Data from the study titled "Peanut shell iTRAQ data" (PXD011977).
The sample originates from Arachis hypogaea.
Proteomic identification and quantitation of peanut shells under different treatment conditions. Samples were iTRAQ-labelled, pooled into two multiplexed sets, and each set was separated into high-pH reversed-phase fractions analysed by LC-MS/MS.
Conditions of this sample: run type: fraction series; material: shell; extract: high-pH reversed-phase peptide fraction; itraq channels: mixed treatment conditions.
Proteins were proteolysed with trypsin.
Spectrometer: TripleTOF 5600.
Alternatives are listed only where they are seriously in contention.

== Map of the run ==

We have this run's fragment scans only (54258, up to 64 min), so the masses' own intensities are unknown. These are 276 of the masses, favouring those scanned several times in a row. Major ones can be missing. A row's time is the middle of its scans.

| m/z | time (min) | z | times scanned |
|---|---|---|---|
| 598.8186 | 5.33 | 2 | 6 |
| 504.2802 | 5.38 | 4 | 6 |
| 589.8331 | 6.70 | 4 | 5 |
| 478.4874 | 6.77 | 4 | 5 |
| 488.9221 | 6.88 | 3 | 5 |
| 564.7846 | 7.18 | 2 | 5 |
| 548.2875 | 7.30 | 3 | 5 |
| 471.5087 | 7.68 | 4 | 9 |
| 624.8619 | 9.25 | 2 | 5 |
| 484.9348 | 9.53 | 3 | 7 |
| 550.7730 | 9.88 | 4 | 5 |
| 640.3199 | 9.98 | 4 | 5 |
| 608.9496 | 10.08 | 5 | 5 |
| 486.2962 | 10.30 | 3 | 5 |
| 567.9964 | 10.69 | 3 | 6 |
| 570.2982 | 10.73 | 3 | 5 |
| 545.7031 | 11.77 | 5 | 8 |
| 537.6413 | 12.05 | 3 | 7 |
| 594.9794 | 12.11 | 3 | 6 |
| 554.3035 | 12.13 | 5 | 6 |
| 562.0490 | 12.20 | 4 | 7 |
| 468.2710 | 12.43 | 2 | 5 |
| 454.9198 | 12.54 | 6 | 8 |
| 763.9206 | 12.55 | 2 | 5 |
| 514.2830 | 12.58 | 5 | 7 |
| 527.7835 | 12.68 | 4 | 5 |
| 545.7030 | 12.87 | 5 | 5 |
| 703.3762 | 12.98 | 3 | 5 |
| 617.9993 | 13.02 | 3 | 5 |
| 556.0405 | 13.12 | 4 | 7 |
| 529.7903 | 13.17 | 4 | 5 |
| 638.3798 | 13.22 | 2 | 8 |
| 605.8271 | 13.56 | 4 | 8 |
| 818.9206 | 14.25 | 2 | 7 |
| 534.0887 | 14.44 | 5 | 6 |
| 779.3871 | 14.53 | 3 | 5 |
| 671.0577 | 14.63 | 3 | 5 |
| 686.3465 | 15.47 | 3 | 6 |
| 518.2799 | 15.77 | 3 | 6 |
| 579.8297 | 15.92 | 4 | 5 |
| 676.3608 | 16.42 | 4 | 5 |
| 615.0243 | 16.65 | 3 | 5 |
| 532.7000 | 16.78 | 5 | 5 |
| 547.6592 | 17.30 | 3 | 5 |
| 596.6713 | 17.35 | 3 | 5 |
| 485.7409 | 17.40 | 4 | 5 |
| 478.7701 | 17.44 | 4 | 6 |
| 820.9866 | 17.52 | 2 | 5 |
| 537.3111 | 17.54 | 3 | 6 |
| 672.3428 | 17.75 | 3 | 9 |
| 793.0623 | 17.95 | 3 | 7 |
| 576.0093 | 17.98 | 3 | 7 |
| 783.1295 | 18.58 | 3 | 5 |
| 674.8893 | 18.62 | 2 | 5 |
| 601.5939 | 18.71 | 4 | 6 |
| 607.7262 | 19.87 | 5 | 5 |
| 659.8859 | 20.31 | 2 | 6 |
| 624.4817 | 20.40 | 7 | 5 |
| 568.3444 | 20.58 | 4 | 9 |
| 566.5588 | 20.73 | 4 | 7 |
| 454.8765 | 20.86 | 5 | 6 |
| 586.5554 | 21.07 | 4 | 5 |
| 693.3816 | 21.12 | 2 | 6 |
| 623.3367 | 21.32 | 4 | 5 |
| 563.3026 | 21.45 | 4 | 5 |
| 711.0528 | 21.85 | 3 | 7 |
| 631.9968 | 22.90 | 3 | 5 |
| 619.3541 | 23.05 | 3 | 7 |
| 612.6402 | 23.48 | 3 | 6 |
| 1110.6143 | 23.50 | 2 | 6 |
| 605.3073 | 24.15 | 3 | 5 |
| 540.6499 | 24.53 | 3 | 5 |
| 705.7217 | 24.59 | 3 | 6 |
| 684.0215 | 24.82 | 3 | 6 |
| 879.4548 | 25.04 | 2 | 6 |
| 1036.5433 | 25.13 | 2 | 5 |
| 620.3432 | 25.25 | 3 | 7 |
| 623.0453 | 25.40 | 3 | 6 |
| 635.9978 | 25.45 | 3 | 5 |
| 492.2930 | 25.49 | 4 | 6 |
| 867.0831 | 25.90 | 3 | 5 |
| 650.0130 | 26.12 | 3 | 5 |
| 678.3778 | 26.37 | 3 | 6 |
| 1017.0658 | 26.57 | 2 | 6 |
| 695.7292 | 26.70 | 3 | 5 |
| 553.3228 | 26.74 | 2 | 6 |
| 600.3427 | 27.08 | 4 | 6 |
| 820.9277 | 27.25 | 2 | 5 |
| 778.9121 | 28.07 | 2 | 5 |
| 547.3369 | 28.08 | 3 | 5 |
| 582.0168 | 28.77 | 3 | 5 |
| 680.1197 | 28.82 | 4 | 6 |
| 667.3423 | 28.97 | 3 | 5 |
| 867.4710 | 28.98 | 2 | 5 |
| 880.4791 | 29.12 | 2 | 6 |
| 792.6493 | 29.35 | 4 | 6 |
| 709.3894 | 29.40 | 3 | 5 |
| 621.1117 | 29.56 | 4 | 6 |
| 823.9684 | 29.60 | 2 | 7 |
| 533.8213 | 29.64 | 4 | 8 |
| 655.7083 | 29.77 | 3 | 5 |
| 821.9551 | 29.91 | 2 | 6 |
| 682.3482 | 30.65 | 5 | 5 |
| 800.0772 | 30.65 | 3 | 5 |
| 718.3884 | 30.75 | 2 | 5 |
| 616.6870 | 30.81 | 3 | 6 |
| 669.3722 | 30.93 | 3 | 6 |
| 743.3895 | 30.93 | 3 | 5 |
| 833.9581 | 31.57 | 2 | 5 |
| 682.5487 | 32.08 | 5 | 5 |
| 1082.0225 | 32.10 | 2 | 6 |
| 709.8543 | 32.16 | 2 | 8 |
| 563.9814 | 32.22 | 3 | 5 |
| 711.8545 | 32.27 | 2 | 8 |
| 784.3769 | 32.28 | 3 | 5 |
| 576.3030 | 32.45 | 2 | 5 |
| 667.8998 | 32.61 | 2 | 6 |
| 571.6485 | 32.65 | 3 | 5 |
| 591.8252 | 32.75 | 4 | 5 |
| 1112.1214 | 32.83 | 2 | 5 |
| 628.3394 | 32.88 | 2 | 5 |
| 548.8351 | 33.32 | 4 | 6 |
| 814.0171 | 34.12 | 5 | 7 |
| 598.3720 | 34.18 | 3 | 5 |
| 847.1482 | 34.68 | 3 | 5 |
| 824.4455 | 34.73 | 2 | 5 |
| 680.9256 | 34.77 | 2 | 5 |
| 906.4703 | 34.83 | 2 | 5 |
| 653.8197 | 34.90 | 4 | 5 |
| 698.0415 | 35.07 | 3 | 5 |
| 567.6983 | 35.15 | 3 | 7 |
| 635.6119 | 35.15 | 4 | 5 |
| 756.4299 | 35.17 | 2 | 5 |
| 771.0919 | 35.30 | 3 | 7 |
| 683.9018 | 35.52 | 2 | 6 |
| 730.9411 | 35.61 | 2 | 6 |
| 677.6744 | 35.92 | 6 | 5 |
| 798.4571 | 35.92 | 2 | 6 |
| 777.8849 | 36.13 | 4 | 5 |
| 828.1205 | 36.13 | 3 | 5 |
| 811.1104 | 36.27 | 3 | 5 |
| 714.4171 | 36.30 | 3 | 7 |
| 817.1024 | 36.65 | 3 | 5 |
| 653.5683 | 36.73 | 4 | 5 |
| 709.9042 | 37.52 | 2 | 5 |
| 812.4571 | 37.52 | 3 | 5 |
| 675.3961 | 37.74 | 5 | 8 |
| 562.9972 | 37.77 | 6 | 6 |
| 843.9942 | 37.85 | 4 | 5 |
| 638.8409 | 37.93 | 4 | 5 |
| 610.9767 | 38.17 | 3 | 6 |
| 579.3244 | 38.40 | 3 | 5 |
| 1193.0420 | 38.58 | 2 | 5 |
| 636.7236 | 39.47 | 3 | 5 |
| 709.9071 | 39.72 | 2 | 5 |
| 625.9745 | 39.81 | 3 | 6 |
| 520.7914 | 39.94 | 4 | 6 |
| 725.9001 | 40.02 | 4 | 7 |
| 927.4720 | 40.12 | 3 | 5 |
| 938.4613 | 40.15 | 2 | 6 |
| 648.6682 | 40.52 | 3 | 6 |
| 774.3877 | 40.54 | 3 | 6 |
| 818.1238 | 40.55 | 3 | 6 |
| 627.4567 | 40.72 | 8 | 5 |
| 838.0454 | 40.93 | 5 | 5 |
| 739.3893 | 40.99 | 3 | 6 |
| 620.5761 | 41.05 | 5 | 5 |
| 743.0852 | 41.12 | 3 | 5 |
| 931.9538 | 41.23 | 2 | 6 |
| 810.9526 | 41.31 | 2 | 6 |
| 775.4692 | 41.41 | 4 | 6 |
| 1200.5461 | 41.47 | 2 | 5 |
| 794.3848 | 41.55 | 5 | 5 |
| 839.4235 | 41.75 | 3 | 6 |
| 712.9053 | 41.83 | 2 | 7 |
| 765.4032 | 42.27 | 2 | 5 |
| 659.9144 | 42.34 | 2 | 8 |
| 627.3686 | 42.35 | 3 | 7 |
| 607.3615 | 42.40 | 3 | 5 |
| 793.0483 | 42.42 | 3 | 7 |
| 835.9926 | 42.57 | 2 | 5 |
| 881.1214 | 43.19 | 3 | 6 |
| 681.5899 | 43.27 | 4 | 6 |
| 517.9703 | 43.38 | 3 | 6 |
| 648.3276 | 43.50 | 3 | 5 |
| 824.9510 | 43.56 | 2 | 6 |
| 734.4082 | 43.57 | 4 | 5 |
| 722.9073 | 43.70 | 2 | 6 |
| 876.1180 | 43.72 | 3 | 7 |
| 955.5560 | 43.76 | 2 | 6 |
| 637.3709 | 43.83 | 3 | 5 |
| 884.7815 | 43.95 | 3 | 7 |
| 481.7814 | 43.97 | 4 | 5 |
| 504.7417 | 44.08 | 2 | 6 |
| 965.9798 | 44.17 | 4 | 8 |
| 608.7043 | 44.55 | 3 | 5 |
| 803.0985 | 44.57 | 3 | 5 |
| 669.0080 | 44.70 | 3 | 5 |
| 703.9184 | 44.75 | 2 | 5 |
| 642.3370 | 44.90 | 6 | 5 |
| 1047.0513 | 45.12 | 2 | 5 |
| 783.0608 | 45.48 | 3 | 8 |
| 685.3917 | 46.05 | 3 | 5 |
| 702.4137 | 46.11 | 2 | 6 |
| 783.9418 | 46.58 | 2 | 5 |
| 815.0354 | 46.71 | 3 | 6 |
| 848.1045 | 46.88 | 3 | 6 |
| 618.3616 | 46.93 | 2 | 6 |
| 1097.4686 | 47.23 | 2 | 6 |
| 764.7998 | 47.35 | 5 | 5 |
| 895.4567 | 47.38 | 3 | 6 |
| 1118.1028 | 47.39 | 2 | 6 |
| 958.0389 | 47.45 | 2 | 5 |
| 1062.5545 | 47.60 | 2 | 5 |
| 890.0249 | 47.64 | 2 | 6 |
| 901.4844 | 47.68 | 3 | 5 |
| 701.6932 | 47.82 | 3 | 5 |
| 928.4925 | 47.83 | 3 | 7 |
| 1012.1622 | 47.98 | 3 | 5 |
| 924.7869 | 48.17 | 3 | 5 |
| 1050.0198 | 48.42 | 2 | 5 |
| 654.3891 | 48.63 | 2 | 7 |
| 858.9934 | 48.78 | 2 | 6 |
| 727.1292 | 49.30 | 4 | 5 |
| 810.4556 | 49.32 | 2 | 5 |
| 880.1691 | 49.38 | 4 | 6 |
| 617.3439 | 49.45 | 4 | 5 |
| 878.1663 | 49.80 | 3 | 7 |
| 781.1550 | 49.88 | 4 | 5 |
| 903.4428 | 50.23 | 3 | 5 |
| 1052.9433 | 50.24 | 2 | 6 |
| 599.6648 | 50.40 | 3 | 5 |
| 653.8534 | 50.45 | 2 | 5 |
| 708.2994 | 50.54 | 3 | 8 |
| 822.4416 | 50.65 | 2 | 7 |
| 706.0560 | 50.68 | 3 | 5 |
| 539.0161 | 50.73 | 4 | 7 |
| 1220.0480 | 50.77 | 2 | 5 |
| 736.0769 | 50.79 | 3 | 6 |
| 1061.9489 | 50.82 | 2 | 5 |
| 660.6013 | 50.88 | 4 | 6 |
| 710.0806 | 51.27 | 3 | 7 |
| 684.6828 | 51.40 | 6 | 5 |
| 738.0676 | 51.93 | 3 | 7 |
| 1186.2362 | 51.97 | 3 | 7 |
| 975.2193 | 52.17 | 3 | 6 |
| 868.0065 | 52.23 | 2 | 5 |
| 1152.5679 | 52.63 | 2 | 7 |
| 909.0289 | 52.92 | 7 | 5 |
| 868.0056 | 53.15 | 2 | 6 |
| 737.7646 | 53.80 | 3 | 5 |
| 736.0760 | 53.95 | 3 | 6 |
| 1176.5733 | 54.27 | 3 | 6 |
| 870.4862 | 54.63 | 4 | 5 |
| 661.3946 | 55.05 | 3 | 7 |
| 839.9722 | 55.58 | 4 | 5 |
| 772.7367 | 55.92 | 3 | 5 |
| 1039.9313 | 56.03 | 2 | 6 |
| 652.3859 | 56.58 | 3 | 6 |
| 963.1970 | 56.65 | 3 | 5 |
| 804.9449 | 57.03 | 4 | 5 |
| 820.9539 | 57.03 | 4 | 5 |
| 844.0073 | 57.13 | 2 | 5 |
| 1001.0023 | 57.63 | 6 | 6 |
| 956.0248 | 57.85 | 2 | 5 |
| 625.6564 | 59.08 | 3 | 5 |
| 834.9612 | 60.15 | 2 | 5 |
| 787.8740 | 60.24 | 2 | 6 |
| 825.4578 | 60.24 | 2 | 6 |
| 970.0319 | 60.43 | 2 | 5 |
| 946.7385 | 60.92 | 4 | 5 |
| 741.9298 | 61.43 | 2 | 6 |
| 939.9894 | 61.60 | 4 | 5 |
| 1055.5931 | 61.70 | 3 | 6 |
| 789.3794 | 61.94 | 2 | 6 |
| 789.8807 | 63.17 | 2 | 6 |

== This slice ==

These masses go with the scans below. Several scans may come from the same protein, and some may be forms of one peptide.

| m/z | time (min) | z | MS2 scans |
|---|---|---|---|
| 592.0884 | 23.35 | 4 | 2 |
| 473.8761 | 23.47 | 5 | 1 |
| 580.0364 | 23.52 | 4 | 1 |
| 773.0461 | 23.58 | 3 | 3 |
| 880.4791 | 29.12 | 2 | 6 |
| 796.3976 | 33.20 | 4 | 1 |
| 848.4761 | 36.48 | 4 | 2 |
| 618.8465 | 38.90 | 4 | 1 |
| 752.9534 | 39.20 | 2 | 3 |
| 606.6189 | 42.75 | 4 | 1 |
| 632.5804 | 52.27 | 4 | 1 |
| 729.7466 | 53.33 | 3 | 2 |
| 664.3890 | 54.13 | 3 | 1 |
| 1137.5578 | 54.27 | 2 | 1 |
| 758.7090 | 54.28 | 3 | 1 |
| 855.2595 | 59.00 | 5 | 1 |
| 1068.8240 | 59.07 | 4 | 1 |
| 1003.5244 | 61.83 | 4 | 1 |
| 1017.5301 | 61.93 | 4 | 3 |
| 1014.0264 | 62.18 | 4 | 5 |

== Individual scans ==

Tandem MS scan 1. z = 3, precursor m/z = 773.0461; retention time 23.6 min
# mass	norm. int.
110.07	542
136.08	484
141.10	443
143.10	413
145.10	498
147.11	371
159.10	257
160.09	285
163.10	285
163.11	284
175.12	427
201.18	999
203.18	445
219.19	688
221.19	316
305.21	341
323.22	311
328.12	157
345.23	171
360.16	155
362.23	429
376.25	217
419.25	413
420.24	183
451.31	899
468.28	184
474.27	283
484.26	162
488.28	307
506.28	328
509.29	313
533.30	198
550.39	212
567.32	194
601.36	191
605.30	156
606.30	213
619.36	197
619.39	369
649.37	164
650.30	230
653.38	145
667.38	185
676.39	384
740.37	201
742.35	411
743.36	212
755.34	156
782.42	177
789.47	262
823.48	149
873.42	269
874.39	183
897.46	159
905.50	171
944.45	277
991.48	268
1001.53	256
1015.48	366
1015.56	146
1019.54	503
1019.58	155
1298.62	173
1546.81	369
Top hit: (itraq8)-NSIGIDDPDAAAMHMEIGR (prob. 0.99)
Source protein: Protein TIC110 (Ahy_B07g087254, A0A444YBK8)
Matched peaks: imm(H) (110.07), y1 (175.12), tag ion (305.21), y3 (345.23), b1 (419.25), y4 (474.27), b2-H2O (488.28), b2 (506.28), b3-H2O (601.36), y5 (605.30), b4 (676.39), b5 (789.47), y7 (873.42), y8 (944.45), b7-H2O (1001.53), y9 (1015.48), b7 (1019.54), y12 (1298.62)

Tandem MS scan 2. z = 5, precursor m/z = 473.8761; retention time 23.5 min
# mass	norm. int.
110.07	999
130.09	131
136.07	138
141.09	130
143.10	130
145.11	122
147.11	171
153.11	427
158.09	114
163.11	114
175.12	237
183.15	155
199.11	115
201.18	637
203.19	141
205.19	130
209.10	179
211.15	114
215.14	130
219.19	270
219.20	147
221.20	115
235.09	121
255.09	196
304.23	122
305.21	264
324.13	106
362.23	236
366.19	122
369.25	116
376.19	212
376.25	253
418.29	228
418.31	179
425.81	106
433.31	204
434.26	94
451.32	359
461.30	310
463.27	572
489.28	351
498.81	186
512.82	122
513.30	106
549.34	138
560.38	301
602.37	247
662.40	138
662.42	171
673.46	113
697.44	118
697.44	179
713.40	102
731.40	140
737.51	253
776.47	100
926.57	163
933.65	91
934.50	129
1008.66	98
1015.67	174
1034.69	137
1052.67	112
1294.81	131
Top hit: (itraq8)-GVVHIDVIMLAHNPGGK(itraq8) (prob. 0.90)
Source protein: caffeate O-methyltransferase (Ahy_A10g048910, A0A445B683)
Matched peaks: imm(H) (110.07), b1 (362.23), a2 (433.31), y1 (451.32), b2 (461.30), b6(2+) (463.27), b7(2+) (512.82), b3 (560.38), y4 (662.42), b4 (697.44), y5 (776.47)

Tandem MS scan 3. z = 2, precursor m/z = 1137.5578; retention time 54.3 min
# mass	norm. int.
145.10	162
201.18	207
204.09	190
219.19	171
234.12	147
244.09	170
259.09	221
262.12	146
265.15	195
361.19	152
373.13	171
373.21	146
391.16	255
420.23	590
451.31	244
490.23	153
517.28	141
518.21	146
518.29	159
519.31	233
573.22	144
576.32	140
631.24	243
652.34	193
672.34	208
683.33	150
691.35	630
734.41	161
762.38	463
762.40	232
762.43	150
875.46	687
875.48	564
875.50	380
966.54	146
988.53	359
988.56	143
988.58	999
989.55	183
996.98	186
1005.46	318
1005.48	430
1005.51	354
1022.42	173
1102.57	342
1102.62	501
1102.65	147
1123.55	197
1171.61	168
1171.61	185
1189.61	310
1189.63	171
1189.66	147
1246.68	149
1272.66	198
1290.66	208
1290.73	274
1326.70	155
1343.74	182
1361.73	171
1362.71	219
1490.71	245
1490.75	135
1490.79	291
Top hit: (itraq8)-DVGDALLNSTAEEENFVF (prob. 0.99)
Source protein: Protein TIC110 (Ahy_B07g087254, A0A444YBK8)
Matched peaks: int(GDA) (244.09), y2 (265.15), int(NFV) (361.19), int(EEN) (373.13), int(ENF) (391.16), b1 (420.23), int(ENFV) (490.23), b2 (519.31), b3 (576.32), b4 (691.35), b5 (762.40), b6 (875.48), b7 (988.56), b8 (1102.62), b9-H2O (1171.61), b9 (1189.63), b10-H2O (1272.66), b10 (1290.66), b11 (1361.73), b12 (1490.75)

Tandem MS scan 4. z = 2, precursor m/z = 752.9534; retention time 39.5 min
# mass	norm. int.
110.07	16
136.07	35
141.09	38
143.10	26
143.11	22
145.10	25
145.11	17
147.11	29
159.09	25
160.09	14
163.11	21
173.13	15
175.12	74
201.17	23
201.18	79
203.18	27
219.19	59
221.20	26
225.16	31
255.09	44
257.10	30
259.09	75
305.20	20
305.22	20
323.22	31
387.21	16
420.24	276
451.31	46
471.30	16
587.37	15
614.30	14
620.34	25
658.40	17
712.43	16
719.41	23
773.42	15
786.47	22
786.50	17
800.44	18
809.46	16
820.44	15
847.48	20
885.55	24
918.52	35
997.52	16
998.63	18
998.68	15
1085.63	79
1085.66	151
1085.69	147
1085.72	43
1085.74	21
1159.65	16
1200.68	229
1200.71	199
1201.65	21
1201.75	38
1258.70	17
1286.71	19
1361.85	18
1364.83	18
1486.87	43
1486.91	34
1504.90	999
Top hit: (itraq8)-N(deam)SLVQAVSLLR (prob. 0.99)
Source protein: a variant or close relative of Protein TIC110 (Ahy_B07g087254, A0A444YBK8)
Matched peaks: y1 (175.12), b1 (420.24), y4-NH3 (471.30), b3 (620.34), b4 (719.41), y7 (786.47), b5 (847.48), y8 (885.55), b6 (918.52), y9 (998.63), y10 (1085.66), b9-NH3 (1200.68), parent (1504.90)

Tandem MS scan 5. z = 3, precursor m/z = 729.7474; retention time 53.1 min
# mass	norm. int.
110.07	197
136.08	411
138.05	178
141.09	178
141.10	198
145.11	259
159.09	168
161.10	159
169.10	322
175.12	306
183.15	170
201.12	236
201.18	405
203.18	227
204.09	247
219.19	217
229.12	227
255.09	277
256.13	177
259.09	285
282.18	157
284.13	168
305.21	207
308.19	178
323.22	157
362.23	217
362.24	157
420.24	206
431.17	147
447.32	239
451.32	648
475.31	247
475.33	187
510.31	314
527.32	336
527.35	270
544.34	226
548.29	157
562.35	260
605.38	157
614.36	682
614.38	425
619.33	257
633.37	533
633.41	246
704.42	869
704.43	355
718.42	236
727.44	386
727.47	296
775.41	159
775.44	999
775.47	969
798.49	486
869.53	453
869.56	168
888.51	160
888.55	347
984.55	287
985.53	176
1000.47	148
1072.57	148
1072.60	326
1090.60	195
Top hit: (itraq8)-GLSAAAIDSLDAALSPALAR (prob. 0.99)
Source protein: Uncharacterized protein (Ahy_B07g086457, A0A444YA03)
Matched peaks: y1 (175.12), int(SPA) (256.13), int(PAL) (282.18), b1 (362.23), a2 (447.32), b2 (475.31), y5-NH3 (510.31), y5 (527.32), b3-H2O (544.34), b3 (562.35), y6 (614.36), b5 (704.42), y7 (727.44), b6 (775.47), y8 (798.49), y9 (869.53), b7 (888.55), y10 (984.55), b9-H2O (1072.60), b9 (1090.60)

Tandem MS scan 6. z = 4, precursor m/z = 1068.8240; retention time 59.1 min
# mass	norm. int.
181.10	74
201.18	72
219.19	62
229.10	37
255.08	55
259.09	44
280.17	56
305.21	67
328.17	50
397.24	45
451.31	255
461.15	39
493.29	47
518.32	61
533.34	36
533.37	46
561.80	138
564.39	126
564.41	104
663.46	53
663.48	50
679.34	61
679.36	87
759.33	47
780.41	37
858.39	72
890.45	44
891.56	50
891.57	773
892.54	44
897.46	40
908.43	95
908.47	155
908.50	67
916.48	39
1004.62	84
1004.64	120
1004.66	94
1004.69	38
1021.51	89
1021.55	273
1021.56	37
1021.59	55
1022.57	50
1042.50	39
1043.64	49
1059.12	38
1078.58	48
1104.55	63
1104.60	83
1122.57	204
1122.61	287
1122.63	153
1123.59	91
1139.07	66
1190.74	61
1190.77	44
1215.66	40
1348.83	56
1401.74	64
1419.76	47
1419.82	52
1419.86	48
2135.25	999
Top hit: (itraq8)-STGETQITPTVVSDEEANLFGMQLASASVLPMVLK(itraq8) (prob. 0.90)
Source protein: caffeate O-methyltransferase (Ahy_A10g048910, A0A445B683)
Matched peaks: tag ion (305.21), int(PMV) (328.17), y1 (451.31), int(SDEE) (461.15), b2 (493.29), y2 (564.41), y3 (663.48), b4 (679.36), b5 (780.41), b6-H2O (890.45), y5 (891.57), b6 (908.47), y6 (1004.64), b7 (1021.55), b8-H2O (1104.60), b8 (1122.61), y8 (1190.74), y10 (1348.83), b11-H2O (1401.74), b11 (1419.76), y11 (1419.86)

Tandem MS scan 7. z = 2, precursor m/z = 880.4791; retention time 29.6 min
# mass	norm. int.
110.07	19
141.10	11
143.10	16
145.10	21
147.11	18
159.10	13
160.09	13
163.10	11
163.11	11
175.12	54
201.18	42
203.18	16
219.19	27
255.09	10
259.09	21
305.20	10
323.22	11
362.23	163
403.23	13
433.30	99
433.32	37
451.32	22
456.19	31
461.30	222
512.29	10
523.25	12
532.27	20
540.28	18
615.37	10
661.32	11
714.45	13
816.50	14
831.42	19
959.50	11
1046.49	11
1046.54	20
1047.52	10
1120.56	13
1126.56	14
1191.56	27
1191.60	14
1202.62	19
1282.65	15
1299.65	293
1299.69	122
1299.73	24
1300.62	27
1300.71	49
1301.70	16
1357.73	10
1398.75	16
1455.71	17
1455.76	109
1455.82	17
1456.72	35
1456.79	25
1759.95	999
Top hit: (itraq8)-GVPGVSQAVEELDR (prob. 0.99)
Source protein: Protein TIC110 (Ahy_B07g087254, A0A444YBK8)
Matched peaks: y1 (175.12), b1 (362.23), y3 (403.23), a2 (433.30), b2 (461.30), y4 (532.27), int(PGVSQA) (540.28), b4 (615.37), y5 (661.32), b5 (714.45), y7 (831.42), y8 (959.50), y9 (1046.49), y11 (1202.62), y12-NH3 (1282.65), y12 (1299.65), b11 (1357.73), y13 (1398.75), parent (1759.95)

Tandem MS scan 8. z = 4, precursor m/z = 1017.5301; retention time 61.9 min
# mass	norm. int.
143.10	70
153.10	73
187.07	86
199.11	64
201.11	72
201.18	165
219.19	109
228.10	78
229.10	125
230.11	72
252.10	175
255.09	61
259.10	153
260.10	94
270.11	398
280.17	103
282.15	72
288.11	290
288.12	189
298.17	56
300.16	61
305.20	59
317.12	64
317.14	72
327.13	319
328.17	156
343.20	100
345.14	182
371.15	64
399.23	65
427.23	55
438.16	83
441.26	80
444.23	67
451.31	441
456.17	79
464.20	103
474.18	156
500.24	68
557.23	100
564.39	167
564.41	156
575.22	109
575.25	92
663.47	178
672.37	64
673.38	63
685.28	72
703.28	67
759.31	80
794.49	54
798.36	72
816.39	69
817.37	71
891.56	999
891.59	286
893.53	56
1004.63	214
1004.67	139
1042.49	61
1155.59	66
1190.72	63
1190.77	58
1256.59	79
Relative to scan 6, the neutral mass is about 205.18 Da lighter. The peaks in common include scan 6's y1, y2, y3, y5 and y6. Shifted by that mass: that scan's b4 to 474.18 (b5 here), b5 to 575.22 (b6 here), b6 to 703.28 (b7 here), b7 to 816.39 (b8 here).
Top hit: (ac)-GSTGETQITPTVVSDEEANLFGMQLASASVLPMVLK(itraq8) (prob. 0.90)
Source protein: caffeate O-methyltransferase (Ahy_A10g048910, A0A445B683)
Matched peaks: b2 (187.07), int(MQ) (260.10), b3-H2O (270.11), b3 (288.12), b4-H2O (327.13), int(TQI) (343.20), b4 (345.14), y1 (451.31), b5-H2O (456.17), b5 (474.18), b6-H2O (557.23), y2 (564.39), b6 (575.22), y3 (663.47), b7-H2O (685.28), b7 (703.28), y4 (794.49), b8-H2O (798.36), b8 (816.39), y5 (891.56), y6 (1004.63), y8 (1190.77)

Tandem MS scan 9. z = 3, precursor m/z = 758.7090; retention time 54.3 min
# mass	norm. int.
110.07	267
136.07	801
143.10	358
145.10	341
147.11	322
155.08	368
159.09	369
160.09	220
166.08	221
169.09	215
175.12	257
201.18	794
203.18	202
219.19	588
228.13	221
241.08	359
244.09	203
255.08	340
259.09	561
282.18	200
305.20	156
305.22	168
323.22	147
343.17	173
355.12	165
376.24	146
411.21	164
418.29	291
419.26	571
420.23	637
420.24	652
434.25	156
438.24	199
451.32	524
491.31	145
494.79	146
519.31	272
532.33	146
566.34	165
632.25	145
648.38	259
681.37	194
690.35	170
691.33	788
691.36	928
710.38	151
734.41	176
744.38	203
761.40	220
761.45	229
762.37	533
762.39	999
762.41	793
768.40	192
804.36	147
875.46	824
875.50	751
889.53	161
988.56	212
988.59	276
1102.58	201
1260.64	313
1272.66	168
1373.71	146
The same neutral mass as scan 3, in a different charge state and at about the same time. Shared peaks include that scan's b1, b2, b4, b5 and b7.
Top hit: (itraq8)-DVGDALLNSTAEEENFVF (prob. 0.90)
Source protein: Protein TIC110 (Ahy_B07g087254, A0A444YBK8)
Matched peaks: y1 (166.08), int(GDA) (244.09), b1 (420.24), a2 (491.31), b2 (519.31), b4 (691.36), b5-H2O (744.38), b5 (762.39), b6 (875.46), b7 (988.56), b10-H2O (1272.66)

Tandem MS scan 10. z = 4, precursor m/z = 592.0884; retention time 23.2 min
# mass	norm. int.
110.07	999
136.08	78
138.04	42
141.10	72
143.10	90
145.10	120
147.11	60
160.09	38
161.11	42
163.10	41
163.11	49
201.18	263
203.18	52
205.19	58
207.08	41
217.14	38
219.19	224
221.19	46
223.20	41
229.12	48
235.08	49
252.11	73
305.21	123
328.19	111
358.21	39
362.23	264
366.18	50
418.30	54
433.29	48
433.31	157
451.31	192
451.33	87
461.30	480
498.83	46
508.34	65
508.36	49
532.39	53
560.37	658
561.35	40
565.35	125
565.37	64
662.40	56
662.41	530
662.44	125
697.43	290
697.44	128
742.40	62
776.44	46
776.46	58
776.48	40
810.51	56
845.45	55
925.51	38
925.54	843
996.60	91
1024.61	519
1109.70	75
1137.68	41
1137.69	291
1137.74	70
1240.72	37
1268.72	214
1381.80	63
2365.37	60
The same neutral mass as scan 2, at another charge and at about the same time. Shared peaks include scan 2's b1, b2, b3, b4, y1, y4 and y5.
Top hit: (itraq8)-GVVHIDVIMLAHNPGGK(itraq8) (prob. 0.90)
Source protein: caffeate O-methyltransferase (Ahy_A10g048910, A0A445B683)
Matched peaks: imm(H) (110.07), int(ID) (229.12), int(HN) (252.11), tag ion (305.21), int(IDV) (328.19), int(IML) (358.21), b1 (362.23), a2 (433.31), y1 (451.31), b2 (461.30), y2 (508.34), b3 (560.37), y4 (662.41), b4 (697.43), y5 (776.46), b5 (810.51), b6 (925.54), b7 (1024.61), a8 (1109.70), b8 (1137.69), b9 (1268.72), b10 (1381.80)

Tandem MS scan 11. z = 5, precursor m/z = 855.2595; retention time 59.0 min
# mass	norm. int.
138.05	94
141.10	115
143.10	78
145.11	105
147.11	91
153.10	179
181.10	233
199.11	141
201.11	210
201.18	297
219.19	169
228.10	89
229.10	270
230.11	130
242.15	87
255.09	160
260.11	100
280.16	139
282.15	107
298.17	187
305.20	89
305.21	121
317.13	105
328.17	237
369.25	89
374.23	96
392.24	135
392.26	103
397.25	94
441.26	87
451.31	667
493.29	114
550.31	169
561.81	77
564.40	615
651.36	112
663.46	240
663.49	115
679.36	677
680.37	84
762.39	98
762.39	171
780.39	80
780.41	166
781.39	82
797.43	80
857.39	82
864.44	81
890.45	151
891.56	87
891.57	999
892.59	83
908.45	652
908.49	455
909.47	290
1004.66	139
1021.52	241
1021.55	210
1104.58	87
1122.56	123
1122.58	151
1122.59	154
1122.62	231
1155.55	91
The same neutral mass as scan 6, in a different charge state and at about the same time. Shared peaks include that scan's b4, b5, b6, b7, b8, y1, y2 and y5.
Top hit: (itraq8)-STGETQITPTVVSDEEANLFGMQLASASVLPMVLK(itraq8) (prob. 0.90)
Source protein: caffeate O-methyltransferase (Ahy_A10g048910, A0A445B683)
Matched peaks: int(ASA) (230.11), int(PTV-H2O) (280.16), int(PTV) (298.17), tag ion (305.21), int(GMQ) (317.13), b1 (392.24), int(PTVV) (397.25), y1 (451.31), b2 (493.29), b3 (550.31), y2 (564.40), a4 (651.36), y3 (663.46), b4 (679.36), b5-H2O (762.39), b5 (780.41), b6-H2O (890.45), y5 (891.56), b6 (908.45), y6 (1004.66), b7 (1021.55), b8-H2O (1104.58), b8 (1122.59)

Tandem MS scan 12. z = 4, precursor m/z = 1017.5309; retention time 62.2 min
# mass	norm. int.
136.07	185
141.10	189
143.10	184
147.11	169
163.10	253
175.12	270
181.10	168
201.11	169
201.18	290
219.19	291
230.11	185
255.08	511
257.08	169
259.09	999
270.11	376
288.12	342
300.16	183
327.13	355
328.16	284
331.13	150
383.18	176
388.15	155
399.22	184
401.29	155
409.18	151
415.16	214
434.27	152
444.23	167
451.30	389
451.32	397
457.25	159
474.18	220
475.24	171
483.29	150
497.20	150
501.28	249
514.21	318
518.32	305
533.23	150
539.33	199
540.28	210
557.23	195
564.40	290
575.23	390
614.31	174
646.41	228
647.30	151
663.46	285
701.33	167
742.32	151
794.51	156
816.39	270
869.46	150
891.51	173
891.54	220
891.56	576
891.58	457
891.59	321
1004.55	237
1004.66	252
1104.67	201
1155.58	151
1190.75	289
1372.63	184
The same precursor as scan 8 and at about the same time. Recurring here: scan 8's b6, b8, y1, y2, y3, y4, y5 and y8.
Top hit: (ac)-GSTGETQITPTVVSDEEANLFGMQLASASVLPMVLK(itraq8) (prob. 0.90)
Source protein: caffeate O-methyltransferase (Ahy_A10g048910, A0A445B683)
Matched peaks: int(ASA) (230.11), b3-H2O (270.11), b3 (288.12), b4-H2O (327.13), int(TPTV) (399.22), int(MQLA) (444.23), y1 (451.32), b5 (474.18), b6-H2O (557.23), y2 (564.40), b6 (575.23), y3 (663.46), y4 (794.51), b8 (816.39), y5 (891.56), y6 (1004.66), y8 (1190.75)

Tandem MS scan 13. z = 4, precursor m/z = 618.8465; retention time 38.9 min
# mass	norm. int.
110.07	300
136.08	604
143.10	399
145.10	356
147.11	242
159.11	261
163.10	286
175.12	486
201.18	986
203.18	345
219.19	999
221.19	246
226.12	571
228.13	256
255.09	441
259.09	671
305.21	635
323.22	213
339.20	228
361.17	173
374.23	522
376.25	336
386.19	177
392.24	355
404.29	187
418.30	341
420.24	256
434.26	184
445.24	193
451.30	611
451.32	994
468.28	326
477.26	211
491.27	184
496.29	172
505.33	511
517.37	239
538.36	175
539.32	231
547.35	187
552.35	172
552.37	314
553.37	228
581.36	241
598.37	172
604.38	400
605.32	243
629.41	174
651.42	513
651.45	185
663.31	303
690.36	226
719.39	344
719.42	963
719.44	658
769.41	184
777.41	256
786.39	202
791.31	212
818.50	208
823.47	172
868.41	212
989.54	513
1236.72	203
Top hit: (itraq8)-SLVDVGGGVGAVM(ox)N(deam)MIVTK(itraq8) (prob. 0.45) / (itraq8)-SLVDVGGGVGAVMNM(ox)IVTK(itraq8) picked at isotope +1 (prob. 0.20) / (itraq8)-SLVDVGGGVGAVM(ox)NMIVTK(itraq8) picked at isotope +1 (prob. 0.15)
Source protein: caffeate O-methyltransferase (Ahy_A10g048910, A0A445B683)
Matched peaks (best match): tag ion (305.21), b1 (392.24), y1 (451.32), b2 (505.33), y2 (552.37), y3 (651.42), b4 (719.42), b5 (818.50), b8 (989.54)

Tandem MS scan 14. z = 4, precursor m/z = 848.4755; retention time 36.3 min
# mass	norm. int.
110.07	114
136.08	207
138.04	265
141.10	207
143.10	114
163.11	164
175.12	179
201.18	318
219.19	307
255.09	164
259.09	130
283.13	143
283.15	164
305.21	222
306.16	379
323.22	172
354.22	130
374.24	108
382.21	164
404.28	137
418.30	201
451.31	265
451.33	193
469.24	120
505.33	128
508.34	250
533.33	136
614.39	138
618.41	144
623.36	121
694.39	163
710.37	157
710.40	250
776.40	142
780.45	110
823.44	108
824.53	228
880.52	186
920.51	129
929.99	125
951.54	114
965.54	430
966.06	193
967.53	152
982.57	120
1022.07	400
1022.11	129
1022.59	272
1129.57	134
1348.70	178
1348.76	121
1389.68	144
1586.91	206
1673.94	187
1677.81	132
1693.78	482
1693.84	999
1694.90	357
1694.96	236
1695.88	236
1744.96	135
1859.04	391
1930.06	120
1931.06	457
Top hit: (itraq8)-SLLATAERPFPVSANAIPANVSGLSN(deam)GK(itraq8) (prob. 0.99)
Source protein: Pre-mRNA-processing factor 19 (Ahy_A02g007247, A0A445EC65)
Matched peaks: tag ion (305.21), y1 (451.31), int(PVSAN) (469.24), b2 (505.33), y2 (508.34), b3 (618.41), y3 (623.36), y4 (710.40), y6 (880.52), b16(2+) (965.54), y7 (967.53), b17(2+) (1022.07), y11 (1348.76), b12 (1586.91), b13 (1673.94), b14 (1744.96), b15 (1859.04), b16 (1930.06)

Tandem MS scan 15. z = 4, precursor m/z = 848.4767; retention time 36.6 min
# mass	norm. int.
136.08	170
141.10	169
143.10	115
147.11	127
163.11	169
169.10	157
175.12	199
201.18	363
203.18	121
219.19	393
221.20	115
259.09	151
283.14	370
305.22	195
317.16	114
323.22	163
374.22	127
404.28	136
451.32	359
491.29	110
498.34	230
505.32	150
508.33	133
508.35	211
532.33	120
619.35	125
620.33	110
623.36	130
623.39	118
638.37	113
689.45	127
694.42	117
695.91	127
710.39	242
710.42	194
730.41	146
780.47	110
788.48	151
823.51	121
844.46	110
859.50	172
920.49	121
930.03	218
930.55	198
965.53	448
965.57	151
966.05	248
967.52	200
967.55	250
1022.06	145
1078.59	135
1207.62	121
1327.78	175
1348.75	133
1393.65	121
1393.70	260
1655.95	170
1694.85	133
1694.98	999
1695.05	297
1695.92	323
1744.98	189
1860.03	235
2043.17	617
Same precursor as scan 14 and at about the same time. Shared peaks include that scan's b2, b14, b16(2+), y1, y3, y4, y7 and y11.
Top hit: (itraq8)-SLLATAERPFPVSANAIPANVSGLSN(deam)GK(itraq8) (prob. 0.85)
Source protein: Pre-mRNA-processing factor 19 (Ahy_A02g007247, A0A445EC65)
Matched peaks: int(PAN) (283.14), y1 (451.32), b2 (505.32), y3 (623.36), b4 (689.45), b10(2+) (695.91), y4 (710.39), b15(2+) (930.03), b16(2+) (965.53), y7 (967.52), y11 (1348.75), b13-H2O (1655.95), b14 (1744.98), b17 (2043.17)

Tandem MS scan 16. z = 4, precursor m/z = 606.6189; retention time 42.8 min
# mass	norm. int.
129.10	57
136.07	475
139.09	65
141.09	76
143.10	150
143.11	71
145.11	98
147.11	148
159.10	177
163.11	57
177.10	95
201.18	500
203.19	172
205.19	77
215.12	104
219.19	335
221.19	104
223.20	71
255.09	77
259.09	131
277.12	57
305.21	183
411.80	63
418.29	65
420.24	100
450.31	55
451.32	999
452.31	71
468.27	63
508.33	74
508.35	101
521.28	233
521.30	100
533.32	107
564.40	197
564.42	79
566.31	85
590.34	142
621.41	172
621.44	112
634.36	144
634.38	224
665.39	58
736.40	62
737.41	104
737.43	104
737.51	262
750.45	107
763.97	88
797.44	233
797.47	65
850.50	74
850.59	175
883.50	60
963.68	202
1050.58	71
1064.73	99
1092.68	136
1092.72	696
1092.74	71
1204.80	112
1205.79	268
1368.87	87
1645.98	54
Top hit: (itraq8)-K(itraq8)ILEIYTGFEGLK(itraq8) (prob. 0.99)
Source protein: caffeate O-methyltransferase (Ahy_A10g048910, A0A445B683)
Matched peaks: imm(Y) (136.07), tag ion (305.21), y1 (451.32), y2 (564.40), b1 (737.51), y4 (750.45), b8(2+) (763.97), b2 (850.59), b3 (963.68), a4 (1064.73), b4 (1092.72), b5 (1205.79), b6 (1368.87)

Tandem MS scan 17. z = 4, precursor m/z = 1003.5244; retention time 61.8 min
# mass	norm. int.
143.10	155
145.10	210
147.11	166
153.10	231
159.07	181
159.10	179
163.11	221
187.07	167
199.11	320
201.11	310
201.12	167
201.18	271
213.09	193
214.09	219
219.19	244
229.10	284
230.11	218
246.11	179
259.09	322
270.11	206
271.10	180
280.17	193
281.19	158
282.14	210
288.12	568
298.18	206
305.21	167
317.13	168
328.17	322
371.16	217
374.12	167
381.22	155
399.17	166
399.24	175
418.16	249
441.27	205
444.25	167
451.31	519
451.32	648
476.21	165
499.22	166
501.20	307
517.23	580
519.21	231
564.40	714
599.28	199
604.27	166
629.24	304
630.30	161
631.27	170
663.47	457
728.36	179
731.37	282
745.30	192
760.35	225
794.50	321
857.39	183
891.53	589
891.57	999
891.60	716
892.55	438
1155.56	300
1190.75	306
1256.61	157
Top hit: GSSGETQITPTVVSDEEANLFGMQLASASVLPMVLK(itraq8) (prob. 0.90)
Source protein: a variant or close relative of caffeate O-methyltransferase (Ahy_A10g048910, A0A445B683)
Matched peaks: b3-H2O (214.09), b4-H2O (271.10), int(GET) (288.12), tag ion (305.21), int(GMQ) (317.13), int(DEE) (374.12), b5 (418.16), y1 (451.32), b6-H2O (501.20), b6 (519.21), y2 (564.40), b7-H2O (629.24), y3 (663.47), b8 (760.35), y4 (794.50), y5 (891.57), y8 (1190.75)

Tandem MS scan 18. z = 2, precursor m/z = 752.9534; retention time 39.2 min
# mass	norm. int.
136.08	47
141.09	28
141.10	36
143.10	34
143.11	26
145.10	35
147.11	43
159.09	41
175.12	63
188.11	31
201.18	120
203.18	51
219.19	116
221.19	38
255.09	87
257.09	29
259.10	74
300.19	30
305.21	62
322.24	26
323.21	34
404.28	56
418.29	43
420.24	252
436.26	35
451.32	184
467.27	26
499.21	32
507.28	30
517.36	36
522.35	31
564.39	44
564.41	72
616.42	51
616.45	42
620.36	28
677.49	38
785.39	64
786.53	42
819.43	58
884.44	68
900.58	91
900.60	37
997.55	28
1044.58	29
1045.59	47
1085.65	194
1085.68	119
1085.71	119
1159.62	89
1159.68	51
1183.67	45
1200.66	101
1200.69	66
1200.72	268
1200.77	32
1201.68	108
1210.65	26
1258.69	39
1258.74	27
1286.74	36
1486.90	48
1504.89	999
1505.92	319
Top hit: not identified

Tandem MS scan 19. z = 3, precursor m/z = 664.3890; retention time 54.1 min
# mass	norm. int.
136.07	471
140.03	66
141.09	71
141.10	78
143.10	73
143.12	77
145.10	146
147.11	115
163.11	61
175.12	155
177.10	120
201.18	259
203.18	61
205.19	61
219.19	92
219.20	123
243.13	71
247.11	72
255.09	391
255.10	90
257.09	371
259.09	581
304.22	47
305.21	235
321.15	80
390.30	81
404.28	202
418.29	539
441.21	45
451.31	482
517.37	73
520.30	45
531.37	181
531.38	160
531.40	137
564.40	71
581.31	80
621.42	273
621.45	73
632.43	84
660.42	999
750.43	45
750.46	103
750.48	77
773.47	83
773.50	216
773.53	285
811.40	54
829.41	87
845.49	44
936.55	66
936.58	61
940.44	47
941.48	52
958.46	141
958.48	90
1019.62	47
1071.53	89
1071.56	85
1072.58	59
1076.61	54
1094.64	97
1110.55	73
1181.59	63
Against scan 16, the neutral mass is about 432.30 Da lighter. Shared peaks include that scan's y1, y2 and y4. Shifted by that mass: scan 16's b2 to 418.29 (b1 here), b3 to 531.38 (b2 here), b4 to 660.42 (b3 here), b5 to 773.50 (b4 here), b6 to 936.58 (b5 here).
Top hit: (itraq8)-ILEIYTGFEGLK(itraq8) (prob. 0.99)
Source protein: caffeate O-methyltransferase (Ahy_A10g048910, A0A445B683)
Matched peaks: imm(Y) (136.07), a1 (390.30), b1 (418.29), y1 (451.31), b2 (531.38), y2 (564.40), y3 (621.42), a3 (632.43), b3 (660.42), y4 (750.46), b4 (773.50), y6-H2O (936.55), b5 (936.58), b6-H2O (1019.62), b7-H2O (1076.61), b7 (1094.64)

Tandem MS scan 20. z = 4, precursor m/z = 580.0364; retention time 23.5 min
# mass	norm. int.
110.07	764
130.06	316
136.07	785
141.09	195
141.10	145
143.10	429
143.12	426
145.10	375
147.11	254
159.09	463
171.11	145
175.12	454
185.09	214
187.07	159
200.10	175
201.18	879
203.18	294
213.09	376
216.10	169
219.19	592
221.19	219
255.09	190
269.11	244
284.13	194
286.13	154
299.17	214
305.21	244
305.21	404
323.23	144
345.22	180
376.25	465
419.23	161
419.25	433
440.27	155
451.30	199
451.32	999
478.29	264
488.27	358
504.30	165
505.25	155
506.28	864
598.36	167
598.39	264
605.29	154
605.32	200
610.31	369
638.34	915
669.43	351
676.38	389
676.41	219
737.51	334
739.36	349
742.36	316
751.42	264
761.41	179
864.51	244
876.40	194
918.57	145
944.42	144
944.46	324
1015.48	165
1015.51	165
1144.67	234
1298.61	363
Same neutral mass as scan 1, at another charge and at about the same time. Recurring here: that scan's b1, b2, b4, y1, y5, y8, y9 and y12.
Top hit: (itraq8)-NSIGIDDPDAAAMHMEIGR (prob. 0.99)
Source protein: Protein TIC110 (Ahy_B07g087254, A0A444YBK8)
Matched peaks: imm(H) (110.07), y1 (175.12), tag ion (305.21), y3 (345.22), b1 (419.25), a2 (478.29), b2-H2O (488.27), b2 (506.28), y5 (605.32), b4 (676.38), y6 (742.36), y8 (944.46), y9 (1015.48), y12 (1298.61)

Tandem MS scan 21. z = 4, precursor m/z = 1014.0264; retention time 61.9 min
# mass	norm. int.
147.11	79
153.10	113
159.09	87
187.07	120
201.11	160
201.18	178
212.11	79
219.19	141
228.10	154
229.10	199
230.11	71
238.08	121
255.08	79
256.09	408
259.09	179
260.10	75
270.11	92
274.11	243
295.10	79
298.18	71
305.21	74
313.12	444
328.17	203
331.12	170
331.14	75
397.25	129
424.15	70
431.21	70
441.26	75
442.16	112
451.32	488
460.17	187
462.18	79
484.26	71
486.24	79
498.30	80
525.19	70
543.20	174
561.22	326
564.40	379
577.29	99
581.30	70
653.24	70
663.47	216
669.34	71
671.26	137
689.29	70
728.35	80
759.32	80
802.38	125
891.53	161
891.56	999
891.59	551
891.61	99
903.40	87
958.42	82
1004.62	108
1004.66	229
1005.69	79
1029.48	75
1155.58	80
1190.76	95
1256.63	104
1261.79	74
Relative to scan 17, the neutral mass is about 42.01 Da heavier. Recurring here: scan 17's y1, y2, y3, y5 and y8. Moved by the same mass: scan 17's b5 to 460.17, b6 to 561.22.
Top hit: (ac)-GSSGETQITPTVVSDEEANLFGMQLASASVLPMVLK(itraq8) (prob. 0.90)
Source protein: a variant or close relative of caffeate O-methyltransferase (Ahy_A10g048910, A0A445B683)
Matched peaks: b2 (187.07), int(TQ) (230.11), b3-H2O (256.09), int(EE) (259.09), int(MQ) (260.10), b3 (274.11), int(PTV) (298.18), tag ion (305.21), b4-H2O (313.12), b4 (331.12), b5-H2O (442.16), y1 (451.32), b5 (460.17), b6-H2O (543.20), b6 (561.22), y2 (564.40), y3 (663.47), b7-H2O (671.26), y5 (891.56), b9 (903.40), y6 (1004.66), y8 (1190.76), y9 (1261.79)

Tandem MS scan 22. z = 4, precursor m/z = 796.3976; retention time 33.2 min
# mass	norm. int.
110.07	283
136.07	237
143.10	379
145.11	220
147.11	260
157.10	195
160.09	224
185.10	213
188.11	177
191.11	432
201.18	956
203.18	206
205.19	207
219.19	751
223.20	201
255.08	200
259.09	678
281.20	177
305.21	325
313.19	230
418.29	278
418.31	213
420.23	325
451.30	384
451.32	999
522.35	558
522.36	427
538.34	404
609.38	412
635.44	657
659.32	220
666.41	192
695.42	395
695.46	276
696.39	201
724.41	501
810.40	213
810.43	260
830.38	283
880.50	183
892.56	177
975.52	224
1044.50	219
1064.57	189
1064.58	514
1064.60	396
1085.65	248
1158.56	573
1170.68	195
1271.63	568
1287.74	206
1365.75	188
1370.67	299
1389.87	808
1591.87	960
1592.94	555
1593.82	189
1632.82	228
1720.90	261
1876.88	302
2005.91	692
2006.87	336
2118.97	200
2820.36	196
Top hit: (itraq8)-N(deam)N(deam)AGFPHNIVFDEDEIPSGVDASK(itraq8) (prob. 0.98)
Source protein: Plastocyanin (Ahy_A08g037709, A0A445BRM4)
Matched peaks: imm(H) (110.07), b1 (420.23), y1 (451.32), y2 (538.34), y3 (609.38), y4 (724.41), b5 (810.40), y6 (880.50), b7 (1044.50), y8 (1064.60), b8 (1158.56), b9 (1271.63), b10 (1370.67), b12 (1632.82), b14 (1876.88), b15 (2005.91), b16 (2118.97)

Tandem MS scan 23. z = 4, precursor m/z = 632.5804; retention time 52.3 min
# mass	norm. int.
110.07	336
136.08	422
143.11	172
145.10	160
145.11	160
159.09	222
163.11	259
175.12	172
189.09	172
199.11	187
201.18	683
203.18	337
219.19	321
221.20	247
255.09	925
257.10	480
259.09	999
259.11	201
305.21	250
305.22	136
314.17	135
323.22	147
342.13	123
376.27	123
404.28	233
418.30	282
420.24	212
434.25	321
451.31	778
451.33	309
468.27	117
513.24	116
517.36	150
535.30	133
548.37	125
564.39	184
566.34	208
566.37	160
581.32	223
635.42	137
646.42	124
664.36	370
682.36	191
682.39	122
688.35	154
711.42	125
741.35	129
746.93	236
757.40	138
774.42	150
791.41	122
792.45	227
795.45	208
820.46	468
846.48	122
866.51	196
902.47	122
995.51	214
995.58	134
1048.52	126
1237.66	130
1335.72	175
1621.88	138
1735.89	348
Top hit: (itraq8)-EFTLAEIEHFVDPEDK(itraq8) (prob. 0.99)
Source protein: glycine--tRNA ligase (Ahy_B01g051710, A0A445AMK7)
Matched peaks: imm(H) (110.07), tag ion (305.21), int(LAE) (314.17), b1 (434.25), y1 (451.31), int(EHFV) (513.24), y2 (566.34), b2 (581.32), b3-H2O (664.36), b3 (682.36), y4-H2O (774.42), y4 (792.45), b4 (795.45), b5 (866.51), b8 (1237.66), b12 (1735.89)

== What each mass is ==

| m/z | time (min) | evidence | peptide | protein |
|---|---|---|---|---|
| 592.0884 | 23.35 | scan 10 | (itraq8)-GVVHIDVIMLAHNPGGK(itraq8) | caffeate O-methyltransferase (A0A445B683) |
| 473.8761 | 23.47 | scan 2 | (itraq8)-GVVHIDVIMLAHNPGGK(itraq8) | caffeate O-methyltransferase (A0A445B683) |
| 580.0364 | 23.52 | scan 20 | (itraq8)-NSIGIDDPDAAAMHMEIGR | Protein TIC110 (A0A444YBK8) |
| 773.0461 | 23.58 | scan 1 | (itraq8)-NSIGIDDPDAAAMHMEIGR | Protein TIC110 (A0A444YBK8) |
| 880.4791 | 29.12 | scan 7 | (itraq8)-GVPGVSQAVEELDR | Protein TIC110 (A0A444YBK8) |
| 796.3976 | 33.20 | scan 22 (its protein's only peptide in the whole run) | (itraq8)-N(deam)N(deam)AGFPHNIVFDEDEIPSGVDASK(itraq8) | Plastocyanin (A0A445BRM4) (rests on one peptide) |
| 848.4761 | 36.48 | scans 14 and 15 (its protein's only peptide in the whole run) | (itraq8)-SLLATAERPFPVSANAIPANVSGLSN(deam)GK(itraq8) | Pre-mRNA-processing factor 19 (A0A445EC65) (rests on one peptide) |
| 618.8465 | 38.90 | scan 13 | (itraq8)-SLVDVGGGVGAVM(ox)N(deam)MIVTK(itraq8) (modification uncertain) | caffeate O-methyltransferase (A0A445B683) |
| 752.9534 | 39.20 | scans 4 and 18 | (itraq8)-N(deam)SLVQAVSLLR | a variant or close relative of Protein TIC110 (A0A444YBK8) |
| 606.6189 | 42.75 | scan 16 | (itraq8)-K(itraq8)ILEIYTGFEGLK(itraq8) | caffeate O-methyltransferase (A0A445B683) |
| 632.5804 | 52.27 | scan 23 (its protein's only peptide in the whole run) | (itraq8)-EFTLAEIEHFVDPEDK(itraq8) | glycine--tRNA ligase (A0A445AMK7) (rests on one peptide) |
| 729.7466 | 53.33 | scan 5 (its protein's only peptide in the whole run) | (itraq8)-GLSAAAIDSLDAALSPALAR | Uncharacterized protein (A0A444YA03) (rests on one peptide) |
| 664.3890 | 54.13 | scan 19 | (itraq8)-ILEIYTGFEGLK(itraq8) | caffeate O-methyltransferase (A0A445B683) |
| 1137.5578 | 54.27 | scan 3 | (itraq8)-DVGDALLNSTAEEENFVF | Protein TIC110 (A0A444YBK8) |
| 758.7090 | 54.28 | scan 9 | (itraq8)-DVGDALLNSTAEEENFVF | Protein TIC110 (A0A444YBK8) |
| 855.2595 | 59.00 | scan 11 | (itraq8)-STGETQITPTVVSDEEANLFGMQLASASVLPMVLK(itraq8) | caffeate O-methyltransferase (A0A445B683) |
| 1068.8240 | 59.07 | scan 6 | (itraq8)-STGETQITPTVVSDEEANLFGMQLASASVLPMVLK(itraq8) | caffeate O-methyltransferase (A0A445B683) |
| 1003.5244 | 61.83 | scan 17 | GSSGETQITPTVVSDEEANLFGMQLASASVLPMVLK(itraq8) | a variant or close relative of caffeate O-methyltransferase (A0A445B683) |
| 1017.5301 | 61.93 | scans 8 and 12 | (ac)-GSTGETQITPTVVSDEEANLFGMQLASASVLPMVLK(itraq8) | caffeate O-methyltransferase (A0A445B683) |
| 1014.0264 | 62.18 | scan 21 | (ac)-GSSGETQITPTVVSDEEANLFGMQLASASVLPMVLK(itraq8) | a variant or close relative of caffeate O-methyltransferase (A0A445B683) |

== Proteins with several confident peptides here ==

- Scans 1, 3, 4, 7, 9 and 20: 4 peptides of Protein TIC110 (Ahy_B07g087254, A0A444YBK8) or of its close relatives.
- Scans 2, 6, 8, 10, 11, 12, 13, 16, 17, 19 and 21: 7 peptides of caffeate O-methyltransferase (Ahy_A10g048910, A0A445B683) or of its close relatives.